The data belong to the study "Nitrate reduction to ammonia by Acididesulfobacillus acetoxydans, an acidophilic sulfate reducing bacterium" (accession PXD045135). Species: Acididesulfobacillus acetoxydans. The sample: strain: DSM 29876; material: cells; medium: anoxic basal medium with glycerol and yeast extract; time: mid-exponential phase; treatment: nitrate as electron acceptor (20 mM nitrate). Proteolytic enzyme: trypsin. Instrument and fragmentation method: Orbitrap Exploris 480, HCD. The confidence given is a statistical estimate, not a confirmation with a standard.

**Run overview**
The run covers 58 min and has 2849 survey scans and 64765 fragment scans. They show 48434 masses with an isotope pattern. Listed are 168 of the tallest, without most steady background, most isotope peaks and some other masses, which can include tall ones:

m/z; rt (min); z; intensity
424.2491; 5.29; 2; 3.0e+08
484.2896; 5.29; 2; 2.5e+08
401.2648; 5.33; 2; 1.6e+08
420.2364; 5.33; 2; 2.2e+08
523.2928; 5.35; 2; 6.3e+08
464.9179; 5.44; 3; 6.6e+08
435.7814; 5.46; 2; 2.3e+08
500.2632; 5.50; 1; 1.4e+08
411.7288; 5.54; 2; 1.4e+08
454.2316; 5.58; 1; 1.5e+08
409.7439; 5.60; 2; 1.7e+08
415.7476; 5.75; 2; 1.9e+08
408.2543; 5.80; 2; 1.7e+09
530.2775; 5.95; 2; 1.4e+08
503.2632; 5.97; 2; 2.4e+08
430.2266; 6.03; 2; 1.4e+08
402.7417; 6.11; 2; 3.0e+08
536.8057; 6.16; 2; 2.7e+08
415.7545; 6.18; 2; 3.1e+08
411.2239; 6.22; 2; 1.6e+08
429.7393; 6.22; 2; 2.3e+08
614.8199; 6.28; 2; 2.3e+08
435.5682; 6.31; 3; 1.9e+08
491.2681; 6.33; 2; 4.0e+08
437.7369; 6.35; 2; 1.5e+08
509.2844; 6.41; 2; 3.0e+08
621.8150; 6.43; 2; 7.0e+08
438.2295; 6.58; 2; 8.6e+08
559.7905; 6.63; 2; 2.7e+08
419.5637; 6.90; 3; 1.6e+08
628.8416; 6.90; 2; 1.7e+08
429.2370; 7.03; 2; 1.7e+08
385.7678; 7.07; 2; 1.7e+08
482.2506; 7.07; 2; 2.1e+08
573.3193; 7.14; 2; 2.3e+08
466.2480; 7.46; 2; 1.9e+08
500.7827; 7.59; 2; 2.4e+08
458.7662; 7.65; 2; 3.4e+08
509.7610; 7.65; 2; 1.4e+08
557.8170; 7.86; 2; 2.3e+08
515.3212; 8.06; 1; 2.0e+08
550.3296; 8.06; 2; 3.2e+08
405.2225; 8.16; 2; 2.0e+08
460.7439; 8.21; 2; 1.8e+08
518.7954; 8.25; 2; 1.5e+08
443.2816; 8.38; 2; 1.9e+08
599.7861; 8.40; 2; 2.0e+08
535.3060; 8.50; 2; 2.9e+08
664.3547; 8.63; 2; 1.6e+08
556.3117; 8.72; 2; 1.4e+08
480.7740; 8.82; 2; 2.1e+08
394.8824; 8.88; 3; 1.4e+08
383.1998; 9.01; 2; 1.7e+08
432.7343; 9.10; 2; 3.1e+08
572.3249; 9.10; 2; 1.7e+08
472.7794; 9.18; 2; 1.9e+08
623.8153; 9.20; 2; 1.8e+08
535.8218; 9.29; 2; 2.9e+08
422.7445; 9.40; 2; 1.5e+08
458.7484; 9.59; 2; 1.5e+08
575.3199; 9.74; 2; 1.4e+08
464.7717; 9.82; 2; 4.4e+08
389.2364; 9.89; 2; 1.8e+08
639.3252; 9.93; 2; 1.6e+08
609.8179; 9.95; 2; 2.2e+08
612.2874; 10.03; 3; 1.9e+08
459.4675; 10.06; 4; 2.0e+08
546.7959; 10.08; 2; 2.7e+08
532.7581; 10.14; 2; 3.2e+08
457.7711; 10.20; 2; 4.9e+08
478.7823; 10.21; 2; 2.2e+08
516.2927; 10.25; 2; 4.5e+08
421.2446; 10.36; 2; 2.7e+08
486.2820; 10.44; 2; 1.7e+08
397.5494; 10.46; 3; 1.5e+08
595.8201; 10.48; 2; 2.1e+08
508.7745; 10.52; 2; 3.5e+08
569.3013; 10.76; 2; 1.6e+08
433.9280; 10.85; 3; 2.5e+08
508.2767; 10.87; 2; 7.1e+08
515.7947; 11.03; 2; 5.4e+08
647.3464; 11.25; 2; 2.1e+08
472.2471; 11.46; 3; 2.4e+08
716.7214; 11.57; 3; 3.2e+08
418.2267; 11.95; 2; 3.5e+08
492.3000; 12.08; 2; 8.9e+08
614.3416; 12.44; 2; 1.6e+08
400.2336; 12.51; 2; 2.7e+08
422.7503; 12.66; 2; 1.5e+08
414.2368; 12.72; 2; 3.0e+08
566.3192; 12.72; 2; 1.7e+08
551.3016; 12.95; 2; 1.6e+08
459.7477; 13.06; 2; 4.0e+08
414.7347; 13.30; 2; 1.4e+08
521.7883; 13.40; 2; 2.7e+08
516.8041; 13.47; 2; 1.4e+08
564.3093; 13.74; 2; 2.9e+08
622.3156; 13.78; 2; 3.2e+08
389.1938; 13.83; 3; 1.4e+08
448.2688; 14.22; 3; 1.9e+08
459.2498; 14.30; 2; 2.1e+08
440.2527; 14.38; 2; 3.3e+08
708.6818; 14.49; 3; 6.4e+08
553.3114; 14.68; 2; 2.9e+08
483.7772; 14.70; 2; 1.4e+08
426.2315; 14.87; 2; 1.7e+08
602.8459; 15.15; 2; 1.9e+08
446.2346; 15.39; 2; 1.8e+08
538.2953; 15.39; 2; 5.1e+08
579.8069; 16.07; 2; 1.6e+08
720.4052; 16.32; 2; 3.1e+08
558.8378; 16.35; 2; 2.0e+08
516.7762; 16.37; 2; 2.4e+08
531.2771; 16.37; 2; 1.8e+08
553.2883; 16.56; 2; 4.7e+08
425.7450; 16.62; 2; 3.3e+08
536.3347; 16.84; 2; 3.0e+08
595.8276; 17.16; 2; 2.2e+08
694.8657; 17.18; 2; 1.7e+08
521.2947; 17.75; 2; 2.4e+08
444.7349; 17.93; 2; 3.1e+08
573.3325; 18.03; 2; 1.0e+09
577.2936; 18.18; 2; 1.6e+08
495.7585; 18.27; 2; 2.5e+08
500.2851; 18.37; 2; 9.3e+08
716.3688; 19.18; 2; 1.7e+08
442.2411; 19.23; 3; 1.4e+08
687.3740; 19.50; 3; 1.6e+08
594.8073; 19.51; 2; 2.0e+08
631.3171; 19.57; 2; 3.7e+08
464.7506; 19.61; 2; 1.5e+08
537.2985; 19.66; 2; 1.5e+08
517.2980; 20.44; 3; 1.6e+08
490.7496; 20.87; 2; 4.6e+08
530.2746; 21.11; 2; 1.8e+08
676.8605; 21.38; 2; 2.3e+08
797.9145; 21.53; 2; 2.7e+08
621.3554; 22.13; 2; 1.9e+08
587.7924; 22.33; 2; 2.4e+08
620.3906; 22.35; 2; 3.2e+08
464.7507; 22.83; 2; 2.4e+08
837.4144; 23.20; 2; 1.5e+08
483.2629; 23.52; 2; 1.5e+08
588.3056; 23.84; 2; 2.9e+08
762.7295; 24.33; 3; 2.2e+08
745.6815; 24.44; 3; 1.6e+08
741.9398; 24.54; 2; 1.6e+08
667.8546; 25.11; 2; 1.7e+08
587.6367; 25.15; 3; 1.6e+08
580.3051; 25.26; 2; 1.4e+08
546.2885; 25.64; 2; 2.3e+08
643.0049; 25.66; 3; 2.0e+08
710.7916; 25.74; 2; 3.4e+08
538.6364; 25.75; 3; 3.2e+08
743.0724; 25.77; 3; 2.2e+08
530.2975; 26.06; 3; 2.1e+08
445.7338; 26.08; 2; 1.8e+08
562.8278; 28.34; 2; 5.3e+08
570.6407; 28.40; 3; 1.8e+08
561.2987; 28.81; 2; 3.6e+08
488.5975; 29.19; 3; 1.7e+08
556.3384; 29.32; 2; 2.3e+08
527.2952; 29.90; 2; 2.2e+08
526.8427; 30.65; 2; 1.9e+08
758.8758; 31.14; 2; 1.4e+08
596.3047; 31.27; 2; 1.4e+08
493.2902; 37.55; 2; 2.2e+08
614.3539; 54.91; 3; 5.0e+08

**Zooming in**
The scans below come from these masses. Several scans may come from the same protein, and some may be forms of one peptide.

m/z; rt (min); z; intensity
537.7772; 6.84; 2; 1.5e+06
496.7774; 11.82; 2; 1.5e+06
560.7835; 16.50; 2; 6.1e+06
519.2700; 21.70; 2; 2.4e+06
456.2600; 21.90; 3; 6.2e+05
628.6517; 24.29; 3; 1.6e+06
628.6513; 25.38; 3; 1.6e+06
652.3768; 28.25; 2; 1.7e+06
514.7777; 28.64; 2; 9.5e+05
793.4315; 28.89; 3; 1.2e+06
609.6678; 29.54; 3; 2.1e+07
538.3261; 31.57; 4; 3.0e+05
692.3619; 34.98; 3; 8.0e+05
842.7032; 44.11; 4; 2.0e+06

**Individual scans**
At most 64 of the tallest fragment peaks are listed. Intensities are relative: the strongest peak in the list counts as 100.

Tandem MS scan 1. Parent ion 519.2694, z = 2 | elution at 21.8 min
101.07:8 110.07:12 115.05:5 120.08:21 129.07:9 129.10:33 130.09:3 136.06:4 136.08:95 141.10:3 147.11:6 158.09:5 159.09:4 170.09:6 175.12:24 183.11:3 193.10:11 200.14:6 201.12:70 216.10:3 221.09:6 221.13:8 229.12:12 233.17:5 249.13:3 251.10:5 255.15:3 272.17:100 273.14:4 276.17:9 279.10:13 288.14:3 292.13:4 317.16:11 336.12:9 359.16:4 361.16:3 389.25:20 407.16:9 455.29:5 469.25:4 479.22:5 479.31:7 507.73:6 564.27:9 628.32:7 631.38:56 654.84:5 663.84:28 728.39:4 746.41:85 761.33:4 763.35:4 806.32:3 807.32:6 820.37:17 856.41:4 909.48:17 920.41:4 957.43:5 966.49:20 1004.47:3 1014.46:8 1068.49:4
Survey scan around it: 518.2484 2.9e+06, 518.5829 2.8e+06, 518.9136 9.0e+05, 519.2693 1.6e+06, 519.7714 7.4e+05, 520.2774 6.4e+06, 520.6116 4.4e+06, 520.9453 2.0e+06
Candidates, best first:
1) AGYDLELTR, probability 99%
Source protein: Imidazole glycerol phosphate synthase subunit HisF (hisF, A0A8S0Y3U1)
Marked peaks: 101.07 -> a2 | 129.07 -> b2 | 136.08 -> immonium Y | 158.09 -> y1-NH3 | 175.12 -> y1 | 193.10 -> int GY-CO | 201.12 -> int DL-CO | 221.09 -> int GY | 229.12 -> int DL | 251.10 -> int YD-CO | 276.17 -> y2 | 279.10 -> int YD | 292.13 -> b3 | 336.12 -> int GYD | 389.25 -> y3 | 407.16 -> b4 | 631.38 -> y5 | 728.39 -> y6-H2O | 746.41 -> y6 | 909.48 -> y7 | 966.49 -> y8

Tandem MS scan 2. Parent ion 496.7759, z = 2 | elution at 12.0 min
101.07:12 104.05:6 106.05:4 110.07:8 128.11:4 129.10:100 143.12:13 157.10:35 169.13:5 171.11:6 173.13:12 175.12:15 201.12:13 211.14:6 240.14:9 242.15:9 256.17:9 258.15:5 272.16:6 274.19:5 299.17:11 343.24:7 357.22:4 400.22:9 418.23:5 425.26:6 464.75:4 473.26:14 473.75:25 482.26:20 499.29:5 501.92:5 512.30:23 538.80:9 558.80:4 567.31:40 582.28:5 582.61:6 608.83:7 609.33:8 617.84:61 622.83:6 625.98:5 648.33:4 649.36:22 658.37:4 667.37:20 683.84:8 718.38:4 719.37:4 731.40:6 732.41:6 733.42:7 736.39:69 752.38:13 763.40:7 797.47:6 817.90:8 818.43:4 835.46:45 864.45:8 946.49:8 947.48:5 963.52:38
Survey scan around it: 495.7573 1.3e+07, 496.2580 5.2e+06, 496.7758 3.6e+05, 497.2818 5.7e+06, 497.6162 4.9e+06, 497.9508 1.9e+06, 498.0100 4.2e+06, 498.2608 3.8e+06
Candidates, best first:
1) KTMINMVR, probability 90%
Source protein: Imidazole glycerol phosphate synthase subunit HisF (hisF, A0A8S0Y3U1)
Marked peaks: 104.05 -> immonium M | 175.12 -> y1 | 274.19 -> y2 | 719.37 -> b6 | 763.40 -> y6 | 818.43 -> b7 | 864.45 -> y7
Further peaks fit a co-eluting peptide: GVVTGIQVSHSHIR [z=3] - 157.10 -> b2 | 256.17 -> b3 | 357.22 -> b4 | 425.26 -> y3 | 512.30 -> y4 | 649.36 -> y5 | 736.39 -> y6 | 835.46 -> y7 | 963.52 -> y8

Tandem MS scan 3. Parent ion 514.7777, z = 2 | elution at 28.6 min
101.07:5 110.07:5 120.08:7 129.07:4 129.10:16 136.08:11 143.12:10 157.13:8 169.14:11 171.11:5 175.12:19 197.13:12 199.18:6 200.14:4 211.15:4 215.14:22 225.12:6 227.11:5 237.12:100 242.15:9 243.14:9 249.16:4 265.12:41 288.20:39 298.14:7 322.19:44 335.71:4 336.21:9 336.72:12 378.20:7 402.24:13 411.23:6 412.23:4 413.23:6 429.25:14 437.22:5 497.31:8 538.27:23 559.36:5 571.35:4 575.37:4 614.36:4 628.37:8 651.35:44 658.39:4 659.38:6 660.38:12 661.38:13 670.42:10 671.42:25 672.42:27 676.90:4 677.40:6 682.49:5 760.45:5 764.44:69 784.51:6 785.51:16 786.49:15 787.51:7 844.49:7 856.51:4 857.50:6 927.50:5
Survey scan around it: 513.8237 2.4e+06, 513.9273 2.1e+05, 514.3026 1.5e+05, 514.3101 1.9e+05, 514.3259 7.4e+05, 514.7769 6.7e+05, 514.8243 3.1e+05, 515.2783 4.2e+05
Candidates, best first:
1) TYLLTDFR, probability 99%
Source protein: Aminopeptidase YpdF (DEACI_2490, A0A8S0WGS5)
Marked peaks: 120.08 -> immonium F | 136.08 -> immonium Y | 175.12 -> y1 | 197.13 -> int LT-H2O | 215.14 -> int LT | 237.12 -> a2 | 265.12 -> b2 | 322.19 -> y2 | 378.20 -> b3 | 437.22 -> y3 | 538.27 -> y4 | 651.35 -> y5 | 764.44 -> y6 | 927.50 -> y7

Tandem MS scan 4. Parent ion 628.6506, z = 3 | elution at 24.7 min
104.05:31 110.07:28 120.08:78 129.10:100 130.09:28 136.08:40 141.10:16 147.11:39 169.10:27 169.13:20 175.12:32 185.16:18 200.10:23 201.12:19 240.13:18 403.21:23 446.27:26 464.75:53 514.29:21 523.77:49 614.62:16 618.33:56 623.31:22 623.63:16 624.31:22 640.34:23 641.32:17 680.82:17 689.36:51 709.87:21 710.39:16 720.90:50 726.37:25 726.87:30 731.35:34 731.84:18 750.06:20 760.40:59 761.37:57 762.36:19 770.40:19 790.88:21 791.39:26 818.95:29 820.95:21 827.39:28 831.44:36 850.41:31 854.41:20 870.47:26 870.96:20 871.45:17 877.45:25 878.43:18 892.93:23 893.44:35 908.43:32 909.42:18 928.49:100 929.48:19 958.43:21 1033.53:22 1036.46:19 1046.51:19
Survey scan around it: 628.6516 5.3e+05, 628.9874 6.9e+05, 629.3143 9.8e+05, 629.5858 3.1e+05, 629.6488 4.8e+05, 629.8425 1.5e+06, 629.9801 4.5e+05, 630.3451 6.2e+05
Candidates, best first:
1) RVGFEGDFVTHDTYLK, probability 90%
Source protein: Aminopeptidase YpdF (DEACI_2490, A0A8S0WGS5)
Marked peaks: 110.07 -> immonium H | 120.08 -> immonium F | 129.10 -> y1-H2O | 130.09 -> y1-NH3 | 136.08 -> immonium Y | 147.11 -> y1 | 623.31 -> b11^2+ | 680.82 -> b12^2+ | 731.35 -> b13^2+ | 761.37 -> b7 | 877.45 -> y7 | 908.43 -> b8

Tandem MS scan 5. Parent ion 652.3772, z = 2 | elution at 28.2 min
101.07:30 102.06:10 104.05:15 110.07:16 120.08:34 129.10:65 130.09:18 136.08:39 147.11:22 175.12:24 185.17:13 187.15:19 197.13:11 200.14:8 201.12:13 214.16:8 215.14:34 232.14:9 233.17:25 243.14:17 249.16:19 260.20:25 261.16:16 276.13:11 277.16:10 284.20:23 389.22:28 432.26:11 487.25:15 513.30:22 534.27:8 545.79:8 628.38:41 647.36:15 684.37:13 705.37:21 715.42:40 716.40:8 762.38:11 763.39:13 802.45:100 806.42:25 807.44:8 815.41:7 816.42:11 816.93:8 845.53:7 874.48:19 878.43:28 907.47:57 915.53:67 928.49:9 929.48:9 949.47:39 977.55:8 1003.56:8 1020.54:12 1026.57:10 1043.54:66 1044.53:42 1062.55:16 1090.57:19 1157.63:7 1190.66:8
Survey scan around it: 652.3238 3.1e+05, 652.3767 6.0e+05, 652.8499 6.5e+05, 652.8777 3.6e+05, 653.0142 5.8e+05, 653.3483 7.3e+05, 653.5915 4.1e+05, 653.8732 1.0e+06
Candidates, best first:
1) LFQLSSPVTVGR, probability 99%
Source protein: Stage V sporulation protein B (DEACI_2067, A0A8S0WYC4)
Marked peaks: 101.07 -> immonium Q | 120.08 -> immonium F | 175.12 -> y1 | 232.14 -> y2 | 233.17 -> a2 | 261.16 -> b2 | 389.22 -> b3 | 432.26 -> y4 | 513.30 -> y10-H2O^2+ | 628.38 -> y6 | 715.42 -> y7 | 802.45 -> y8 | 915.53 -> y9 | 1026.57 -> y10-NH3 | 1190.66 -> y11
Further peaks fit a co-eluting peptide: LGLITTGGTIAMR [z=2] - 284.20 -> b3 | 705.37 -> y7 | 806.42 -> y8 | 907.47 -> y9

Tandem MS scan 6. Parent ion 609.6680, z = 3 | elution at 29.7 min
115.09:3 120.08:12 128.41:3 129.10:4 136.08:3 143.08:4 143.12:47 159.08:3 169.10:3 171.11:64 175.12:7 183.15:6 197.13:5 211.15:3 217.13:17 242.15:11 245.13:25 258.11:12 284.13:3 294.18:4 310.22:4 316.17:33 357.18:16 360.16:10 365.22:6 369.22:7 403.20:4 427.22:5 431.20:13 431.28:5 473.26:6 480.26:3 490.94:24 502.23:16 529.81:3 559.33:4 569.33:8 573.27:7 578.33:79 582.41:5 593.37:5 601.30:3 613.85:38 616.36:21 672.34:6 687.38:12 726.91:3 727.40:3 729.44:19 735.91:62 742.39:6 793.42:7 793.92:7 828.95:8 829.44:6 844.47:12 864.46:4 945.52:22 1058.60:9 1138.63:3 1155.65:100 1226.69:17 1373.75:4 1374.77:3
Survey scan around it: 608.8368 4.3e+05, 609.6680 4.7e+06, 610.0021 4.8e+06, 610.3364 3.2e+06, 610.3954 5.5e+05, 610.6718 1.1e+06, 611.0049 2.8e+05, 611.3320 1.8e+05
Candidates, best first:
1) VAADPFAPLTDLGQGAKR, probability 99%
Source protein: Aminopeptidase YpdF (DEACI_2490, A0A8S0WGS5)
Marked peaks: 115.09 -> int AA-CO | 120.08 -> immonium F | 143.08 -> int AA | 143.12 -> a2 | 169.10 -> int AP | 171.11 -> b2 | 175.12 -> y1 | 183.15 -> int PL-CO | 211.15 -> int PL | 217.13 -> int PF-CO | 242.15 -> b3 | 245.13 -> int PF | 258.11 -> int AAD | 284.13 -> int ADP | 316.17 -> int PFA | 357.18 -> b4 | 360.16 -> int DPF | 365.22 -> y7^2+ | 427.22 -> int PLTD | 431.20 -> int ADPF | 431.28 -> y4 | 473.26 -> y9^2+ | 529.81 -> y10^2+ | 559.33 -> y5 | 569.33 -> y11-H2O^2+ | 578.33 -> y11^2+ | 601.30 -> b6 | 613.85 -> y12^2+ | 616.36 -> y6 | 672.34 -> b7 | 687.38 -> y13^2+ | 726.91 -> y14-H2O^2+ | 727.40 -> y14-NH3^2+ | 729.44 -> y7 | 735.91 -> y14^2+ | 793.42 -> y15^2+ | 793.92 -> y15^2+ isotope | 828.95 -> y16^2+ | 844.47 -> y8 | 864.46 -> y17^2+ | 945.52 -> y9 | 1058.60 -> y10 | 1138.63 -> y11-NH3 | 1155.65 -> y11 | 1226.69 -> y12 | 1373.75 -> y13

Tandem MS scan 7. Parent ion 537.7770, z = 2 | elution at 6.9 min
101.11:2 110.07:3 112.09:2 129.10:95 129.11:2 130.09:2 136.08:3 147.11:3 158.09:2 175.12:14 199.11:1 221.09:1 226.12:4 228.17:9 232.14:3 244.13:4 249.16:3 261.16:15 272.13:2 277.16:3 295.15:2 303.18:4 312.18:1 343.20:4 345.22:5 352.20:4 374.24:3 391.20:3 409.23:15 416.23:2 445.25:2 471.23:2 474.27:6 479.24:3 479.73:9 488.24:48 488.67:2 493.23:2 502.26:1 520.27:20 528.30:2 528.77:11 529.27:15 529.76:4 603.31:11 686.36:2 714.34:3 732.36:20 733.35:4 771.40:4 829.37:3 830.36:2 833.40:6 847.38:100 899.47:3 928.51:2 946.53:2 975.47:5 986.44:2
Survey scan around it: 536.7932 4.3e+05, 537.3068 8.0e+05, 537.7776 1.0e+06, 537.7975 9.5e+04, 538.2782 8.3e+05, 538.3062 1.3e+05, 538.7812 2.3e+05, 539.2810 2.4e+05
Candidates, best first:
1) VKDEEEIGR, probability 99%
Source protein: Aminopeptidase YpdF (DEACI_2490, A0A8S0WGS5)
Marked peaks: 101.11 -> immonium K | 112.09 -> immonium R-NH3 | 129.11 -> immonium R | 158.09 -> y1-NH3 | 175.12 -> y1 | 228.17 -> b2 | 232.14 -> y2 | 244.13 -> int KD | 343.20 -> b3 | 345.22 -> y3 | 474.27 -> y4 | 479.24 -> y8-H2O^2+ | 479.73 -> y8-NH3^2+ | 488.24 -> y8^2+ | 528.77 -> parent-H2O^2+ | 529.27 -> parent-NH3^2+ | 603.31 -> y5 | 714.34 -> y6-H2O | 732.36 -> y6 | 829.37 -> y7-H2O | 830.36 -> y7-NH3 | 847.38 -> y7 | 975.47 -> y8

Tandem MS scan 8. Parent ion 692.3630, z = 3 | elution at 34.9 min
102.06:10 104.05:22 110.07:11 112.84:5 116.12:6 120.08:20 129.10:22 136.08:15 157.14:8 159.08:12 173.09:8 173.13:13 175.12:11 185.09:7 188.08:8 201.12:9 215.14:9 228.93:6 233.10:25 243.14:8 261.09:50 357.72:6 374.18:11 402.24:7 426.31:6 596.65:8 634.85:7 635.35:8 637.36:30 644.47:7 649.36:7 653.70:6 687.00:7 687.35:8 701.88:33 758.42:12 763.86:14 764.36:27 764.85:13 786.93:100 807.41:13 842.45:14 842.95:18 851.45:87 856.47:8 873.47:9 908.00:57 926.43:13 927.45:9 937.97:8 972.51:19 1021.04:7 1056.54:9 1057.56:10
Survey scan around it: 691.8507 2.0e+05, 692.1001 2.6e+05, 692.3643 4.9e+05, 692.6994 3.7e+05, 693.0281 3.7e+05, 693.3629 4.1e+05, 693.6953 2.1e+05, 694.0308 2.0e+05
Candidates, best first:
1) MEIEGLEGFVSVRPENLR, probability 99%
Source protein: Aminopeptidase YpdF (DEACI_2490, A0A8S0WGS5)
Marked peaks: 102.06 -> immonium E | 104.05 -> immonium M | 120.08 -> immonium F | 175.12 -> y1 | 215.14 -> int EI-CO | 233.10 -> a2 | 243.14 -> int EI | 261.09 -> b2 | 374.18 -> b3 | 402.24 -> y3 | 637.36 -> y11^2+ | 701.88 -> y12^2+ | 758.42 -> y13^2+ | 786.93 -> y14^2+ | 842.45 -> y15-H2O^2+ | 842.95 -> y15-NH3^2+ | 851.45 -> y15^2+ | 908.00 -> y16^2+ | 972.51 -> y17^2+

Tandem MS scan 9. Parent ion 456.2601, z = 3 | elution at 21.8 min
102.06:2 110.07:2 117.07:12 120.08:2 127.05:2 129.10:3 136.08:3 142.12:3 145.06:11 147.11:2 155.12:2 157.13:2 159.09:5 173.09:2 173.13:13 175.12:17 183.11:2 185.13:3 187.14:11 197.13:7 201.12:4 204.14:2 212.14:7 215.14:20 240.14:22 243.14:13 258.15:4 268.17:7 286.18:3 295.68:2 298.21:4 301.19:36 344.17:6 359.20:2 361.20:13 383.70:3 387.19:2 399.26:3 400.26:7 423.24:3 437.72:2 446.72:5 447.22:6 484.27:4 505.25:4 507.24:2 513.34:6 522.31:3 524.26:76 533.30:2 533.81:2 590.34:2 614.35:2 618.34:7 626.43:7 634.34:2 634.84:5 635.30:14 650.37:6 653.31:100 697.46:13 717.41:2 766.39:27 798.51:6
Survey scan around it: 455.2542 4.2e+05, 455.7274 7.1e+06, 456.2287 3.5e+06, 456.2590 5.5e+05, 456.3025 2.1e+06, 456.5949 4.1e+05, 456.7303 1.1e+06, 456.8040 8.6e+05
Candidates, best first:
1) YRGQLVQVFTR, probability 90%
Source protein: Ribosome maturation factor RimP (rimP, A0A8S0WHA6)
Marked peaks: 120.08 -> immonium F | 136.08 -> immonium Y | 175.12 -> y1 | 423.24 -> y3 | 505.25 -> b4 | 522.31 -> y4 | 590.34 -> a5 | 618.34 -> b5 | 650.37 -> y5 | 717.41 -> b6
Further peaks fit a co-eluting peptide: LTALLVPGK [z=2] - 147.11 -> y1 | 204.14 -> y2 | 215.14 -> b2 | 286.18 -> b3 | 301.19 -> y3 | 399.26 -> b4 | 400.26 -> y4 | 513.34 -> y5 | 626.43 -> y6 | 697.46 -> y7 | 798.51 -> y8

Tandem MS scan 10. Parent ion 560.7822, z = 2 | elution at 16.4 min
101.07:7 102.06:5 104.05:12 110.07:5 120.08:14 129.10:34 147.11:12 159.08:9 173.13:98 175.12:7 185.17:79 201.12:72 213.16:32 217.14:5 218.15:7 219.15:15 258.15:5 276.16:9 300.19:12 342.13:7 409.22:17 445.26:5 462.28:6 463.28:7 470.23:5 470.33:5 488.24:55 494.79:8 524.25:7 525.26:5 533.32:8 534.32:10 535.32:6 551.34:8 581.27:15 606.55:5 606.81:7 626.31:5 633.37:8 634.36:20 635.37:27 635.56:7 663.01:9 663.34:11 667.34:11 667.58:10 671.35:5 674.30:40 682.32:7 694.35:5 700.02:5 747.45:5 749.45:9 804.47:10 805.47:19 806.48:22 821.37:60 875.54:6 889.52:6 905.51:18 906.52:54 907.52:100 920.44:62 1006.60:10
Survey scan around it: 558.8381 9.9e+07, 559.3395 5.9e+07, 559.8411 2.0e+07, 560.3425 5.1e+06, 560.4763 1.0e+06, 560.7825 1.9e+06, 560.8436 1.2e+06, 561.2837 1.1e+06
Candidates, best first:
1) TVVFGEPDEK, probability 99%
Source protein: Aminopeptidase YpdF (DEACI_2490, A0A8S0WGS5)
Marked peaks: 102.06 -> immonium E | 120.08 -> immonium F | 129.10 -> y1-H2O | 147.11 -> y1 | 173.13 -> a2 | 201.12 -> b2 | 258.15 -> y2-H2O | 276.16 -> y2 | 300.19 -> b3 | 342.13 -> int EPD | 470.23 -> y4-H2O | 488.24 -> y4 | 674.30 -> y6 | 821.37 -> y7 | 920.44 -> y8

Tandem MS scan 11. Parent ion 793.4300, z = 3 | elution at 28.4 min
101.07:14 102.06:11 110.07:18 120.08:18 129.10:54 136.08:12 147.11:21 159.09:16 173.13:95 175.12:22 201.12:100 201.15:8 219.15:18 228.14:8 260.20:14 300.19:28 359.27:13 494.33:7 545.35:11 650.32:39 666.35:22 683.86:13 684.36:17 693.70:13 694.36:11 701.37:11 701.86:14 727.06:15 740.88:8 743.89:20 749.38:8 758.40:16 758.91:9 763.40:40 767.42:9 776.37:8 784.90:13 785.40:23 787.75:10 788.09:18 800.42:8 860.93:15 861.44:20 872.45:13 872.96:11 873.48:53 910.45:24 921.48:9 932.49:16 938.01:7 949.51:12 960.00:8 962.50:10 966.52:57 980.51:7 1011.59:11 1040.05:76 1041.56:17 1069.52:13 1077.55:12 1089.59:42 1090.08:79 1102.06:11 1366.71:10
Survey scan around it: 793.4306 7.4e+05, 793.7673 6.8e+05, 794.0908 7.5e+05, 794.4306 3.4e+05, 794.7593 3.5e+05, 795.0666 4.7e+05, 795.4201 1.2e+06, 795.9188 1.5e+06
Against scan 10, the neutral mass is about 1257.72 Da heavier. Recurring here: that scan's b2, b3 and y1.
Candidates, best first:
1) TVVFGEPDEKQREIYEVVLK, probability 90%
Source protein: Aminopeptidase YpdF (DEACI_2490, A0A8S0WGS5)
Marked peaks: 101.07 -> immonium Q | 102.06 -> immonium E | 120.08 -> immonium F | 129.10 -> y1-H2O | 136.08 -> immonium Y | 147.11 -> y1 | 173.13 -> a2 | 201.12 -> b2 | 260.20 -> y2 | 300.19 -> b3 | 359.27 -> y3 | 693.70 -> y17^3+ | 749.38 -> b13-H2O^2+ | 758.40 -> b13^2+ | 758.91 -> y12-NH3^2+ | 787.75 -> parent-NH3^3+ | 873.48 -> y14^2+ | 938.01 -> y15^2+ | 966.52 -> y16^2+ | 1040.05 -> y17^2+ | 1089.59 -> y18^2+

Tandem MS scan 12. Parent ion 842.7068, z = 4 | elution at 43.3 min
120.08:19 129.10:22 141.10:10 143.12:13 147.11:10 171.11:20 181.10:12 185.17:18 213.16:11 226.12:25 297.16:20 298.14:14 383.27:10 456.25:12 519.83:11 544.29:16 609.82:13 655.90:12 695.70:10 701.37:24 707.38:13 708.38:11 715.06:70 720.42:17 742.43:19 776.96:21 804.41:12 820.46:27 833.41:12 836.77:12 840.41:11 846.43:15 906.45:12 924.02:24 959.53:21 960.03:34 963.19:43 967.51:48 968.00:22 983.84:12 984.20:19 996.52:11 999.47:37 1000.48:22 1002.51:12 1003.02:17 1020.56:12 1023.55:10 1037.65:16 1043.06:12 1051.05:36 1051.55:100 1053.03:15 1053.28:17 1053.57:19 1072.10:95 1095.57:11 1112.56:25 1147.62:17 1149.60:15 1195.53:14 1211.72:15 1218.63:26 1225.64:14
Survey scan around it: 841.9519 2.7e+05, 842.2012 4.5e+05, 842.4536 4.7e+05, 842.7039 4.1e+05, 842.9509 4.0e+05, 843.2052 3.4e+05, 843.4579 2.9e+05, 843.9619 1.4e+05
Candidates, best first:
1) AVGDILDEADLIPQAYMLEVSSPGLERPLKK, probability 90%
Source protein: Ribosome maturation factor RimP (rimP, A0A8S0WHA6)
Marked peaks: 129.10 -> y1-H2O | 143.12 -> a2 | 147.11 -> y1 | 171.11 -> b2 | 297.16 -> int PQA | 456.25 -> b5 | 655.90 -> y12^2+ | 715.06 -> y19^3+ | 720.42 -> y13^2+ | 776.96 -> y14^2+ | 924.02 -> y16^2+ | 959.53 -> y17^2+ | 960.03 -> y17^2+ isotope | 999.47 -> b10 | 1023.55 -> y18^2+ | 1037.65 -> y9 | 1072.10 -> y19^2+ | 1112.56 -> b11 | 1211.72 -> y11 | 1225.64 -> b12

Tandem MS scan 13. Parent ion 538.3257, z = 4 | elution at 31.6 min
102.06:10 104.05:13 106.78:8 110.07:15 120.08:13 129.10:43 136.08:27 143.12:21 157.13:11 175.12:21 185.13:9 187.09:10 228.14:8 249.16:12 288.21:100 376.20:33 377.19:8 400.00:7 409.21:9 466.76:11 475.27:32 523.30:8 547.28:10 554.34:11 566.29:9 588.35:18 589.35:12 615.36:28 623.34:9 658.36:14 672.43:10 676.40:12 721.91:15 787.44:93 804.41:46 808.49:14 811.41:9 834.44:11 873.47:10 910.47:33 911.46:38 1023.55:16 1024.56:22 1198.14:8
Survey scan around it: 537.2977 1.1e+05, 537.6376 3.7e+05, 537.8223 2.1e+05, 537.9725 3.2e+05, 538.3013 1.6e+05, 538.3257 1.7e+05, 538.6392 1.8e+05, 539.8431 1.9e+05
Candidates, best first:
1) ILKPAGEVIALIKPQFEAGR, probability 90%
Source protein: 16S/23S rRNA (Cytidine-2'-O)-methyltransferase TlyA (DEACI_2521, A0A8S0WZQ7)
Marked peaks: 102.06 -> immonium E | 120.08 -> immonium F | 175.12 -> y1 | 466.76 -> y8^2+ | 523.30 -> y9^2+ | 615.36 -> y11^2+ | 804.41 -> y7 | 808.49 -> b8
Further peaks fit a co-eluting peptide: RPELVEADIIVSGGR [z=3] - 376.20 -> y4 | 475.27 -> y5 | 588.35 -> y6 | 910.47 -> b8 | 1023.55 -> b9

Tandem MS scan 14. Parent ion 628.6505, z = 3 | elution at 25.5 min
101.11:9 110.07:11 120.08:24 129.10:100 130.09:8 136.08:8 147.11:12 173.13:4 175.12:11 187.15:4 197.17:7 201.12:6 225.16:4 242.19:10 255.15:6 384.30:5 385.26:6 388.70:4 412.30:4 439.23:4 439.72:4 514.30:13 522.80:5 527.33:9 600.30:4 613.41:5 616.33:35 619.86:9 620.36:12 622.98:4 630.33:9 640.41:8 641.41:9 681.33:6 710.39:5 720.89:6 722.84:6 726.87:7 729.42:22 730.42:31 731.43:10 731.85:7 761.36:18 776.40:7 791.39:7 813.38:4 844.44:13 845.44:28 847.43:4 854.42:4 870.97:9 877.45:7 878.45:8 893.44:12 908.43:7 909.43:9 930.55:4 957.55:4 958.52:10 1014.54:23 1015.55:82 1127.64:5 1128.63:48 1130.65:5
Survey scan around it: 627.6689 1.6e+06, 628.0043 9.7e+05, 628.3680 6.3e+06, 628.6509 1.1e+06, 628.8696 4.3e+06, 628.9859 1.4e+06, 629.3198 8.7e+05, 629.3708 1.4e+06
The same precursor as scan 4. The peaks in common include that scan's b7, b8, y1 and y7.
Candidates, best first:
1) RVGFEGDFVTHDTYLK, probability 90%
Source protein: Aminopeptidase YpdF (DEACI_2490, A0A8S0WGS5)
Marked peaks: 101.11 -> immonium K | 110.07 -> immonium H | 120.08 -> immonium F | 129.10 -> y1-H2O | 130.09 -> y1-NH3 | 136.08 -> immonium Y | 147.11 -> y1 | 388.70 -> y6^2+ | 439.23 -> y7^2+ | 622.98 -> parent-NH3^3+ | 722.84 -> b13-NH3^2+ | 761.36 -> b7 | 776.40 -> y6 | 877.45 -> y7 | 908.43 -> b8 | 958.52 -> y8-H2O
Further peaks fit a co-eluting peptide: KLGLDIPMNVR [z=2] - 175.12 -> y1 | 242.19 -> b2 | 412.30 -> b4 | 527.33 -> b5 | 616.33 -> y5 | 729.42 -> y6 | 844.44 -> y7 | 1014.54 -> y9

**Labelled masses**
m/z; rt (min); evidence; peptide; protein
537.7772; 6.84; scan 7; VKDEEEIGR; Aminopeptidase YpdF (A0A8S0WGS5)
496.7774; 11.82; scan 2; KTMINMVR; hisF
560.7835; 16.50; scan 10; TVVFGEPDEK; Aminopeptidase YpdF (A0A8S0WGS5)
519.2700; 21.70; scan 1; AGYDLELTR; hisF
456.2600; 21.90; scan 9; YRGQLVQVFTR; rimP
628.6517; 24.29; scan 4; RVGFEGDFVTHDTYLK; Aminopeptidase YpdF (A0A8S0WGS5)
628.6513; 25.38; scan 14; RVGFEGDFVTHDTYLK; Aminopeptidase YpdF (A0A8S0WGS5)
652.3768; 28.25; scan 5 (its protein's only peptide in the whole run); LFQLSSPVTVGR; Stage V sporulation protein B (A0A8S0WYC4) (rests on one peptide)
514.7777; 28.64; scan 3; TYLLTDFR; Aminopeptidase YpdF (A0A8S0WGS5)
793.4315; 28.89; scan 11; TVVFGEPDEKQREIYEVVLK; Aminopeptidase YpdF (A0A8S0WGS5)
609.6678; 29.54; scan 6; VAADPFAPLTDLGQGAKR; Aminopeptidase YpdF (A0A8S0WGS5)
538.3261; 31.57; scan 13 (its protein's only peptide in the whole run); ILKPAGEVIALIKPQFEAGR; 16S/23S rRNA (Cytidine-2'-O)-methyltransferase TlyA (A0A8S0WZQ7) (rests on one peptide)
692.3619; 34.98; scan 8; MEIEGLEGFVSVRPENLR; Aminopeptidase YpdF (A0A8S0WGS5)
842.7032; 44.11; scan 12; AVGDILDEADLIPQAYMLEVSSPGLERPLKK; rimP

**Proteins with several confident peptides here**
- Scans 1 and 2: 2 peptides of Imidazole glycerol phosphate synthase subunit HisF (hisF, A0A8S0Y3U1). These scans cover residues 60-67 and 181-189 of its 258 residues.
- Scans 3, 4, 6, 7, 8, 10, 11 and 14: 7 peptides of Aminopeptidase YpdF (DEACI_2490, A0A8S0WGS5). These scans cover residues 16-33, 52-59, 76-108, 131-139 and 231-250 of its 358 residues.
- Scans 9 and 12: 2 peptides of Ribosome maturation factor RimP (rimP, A0A8S0WHA6). These scans cover residues 59-89 and 96-106 of its 152 residues.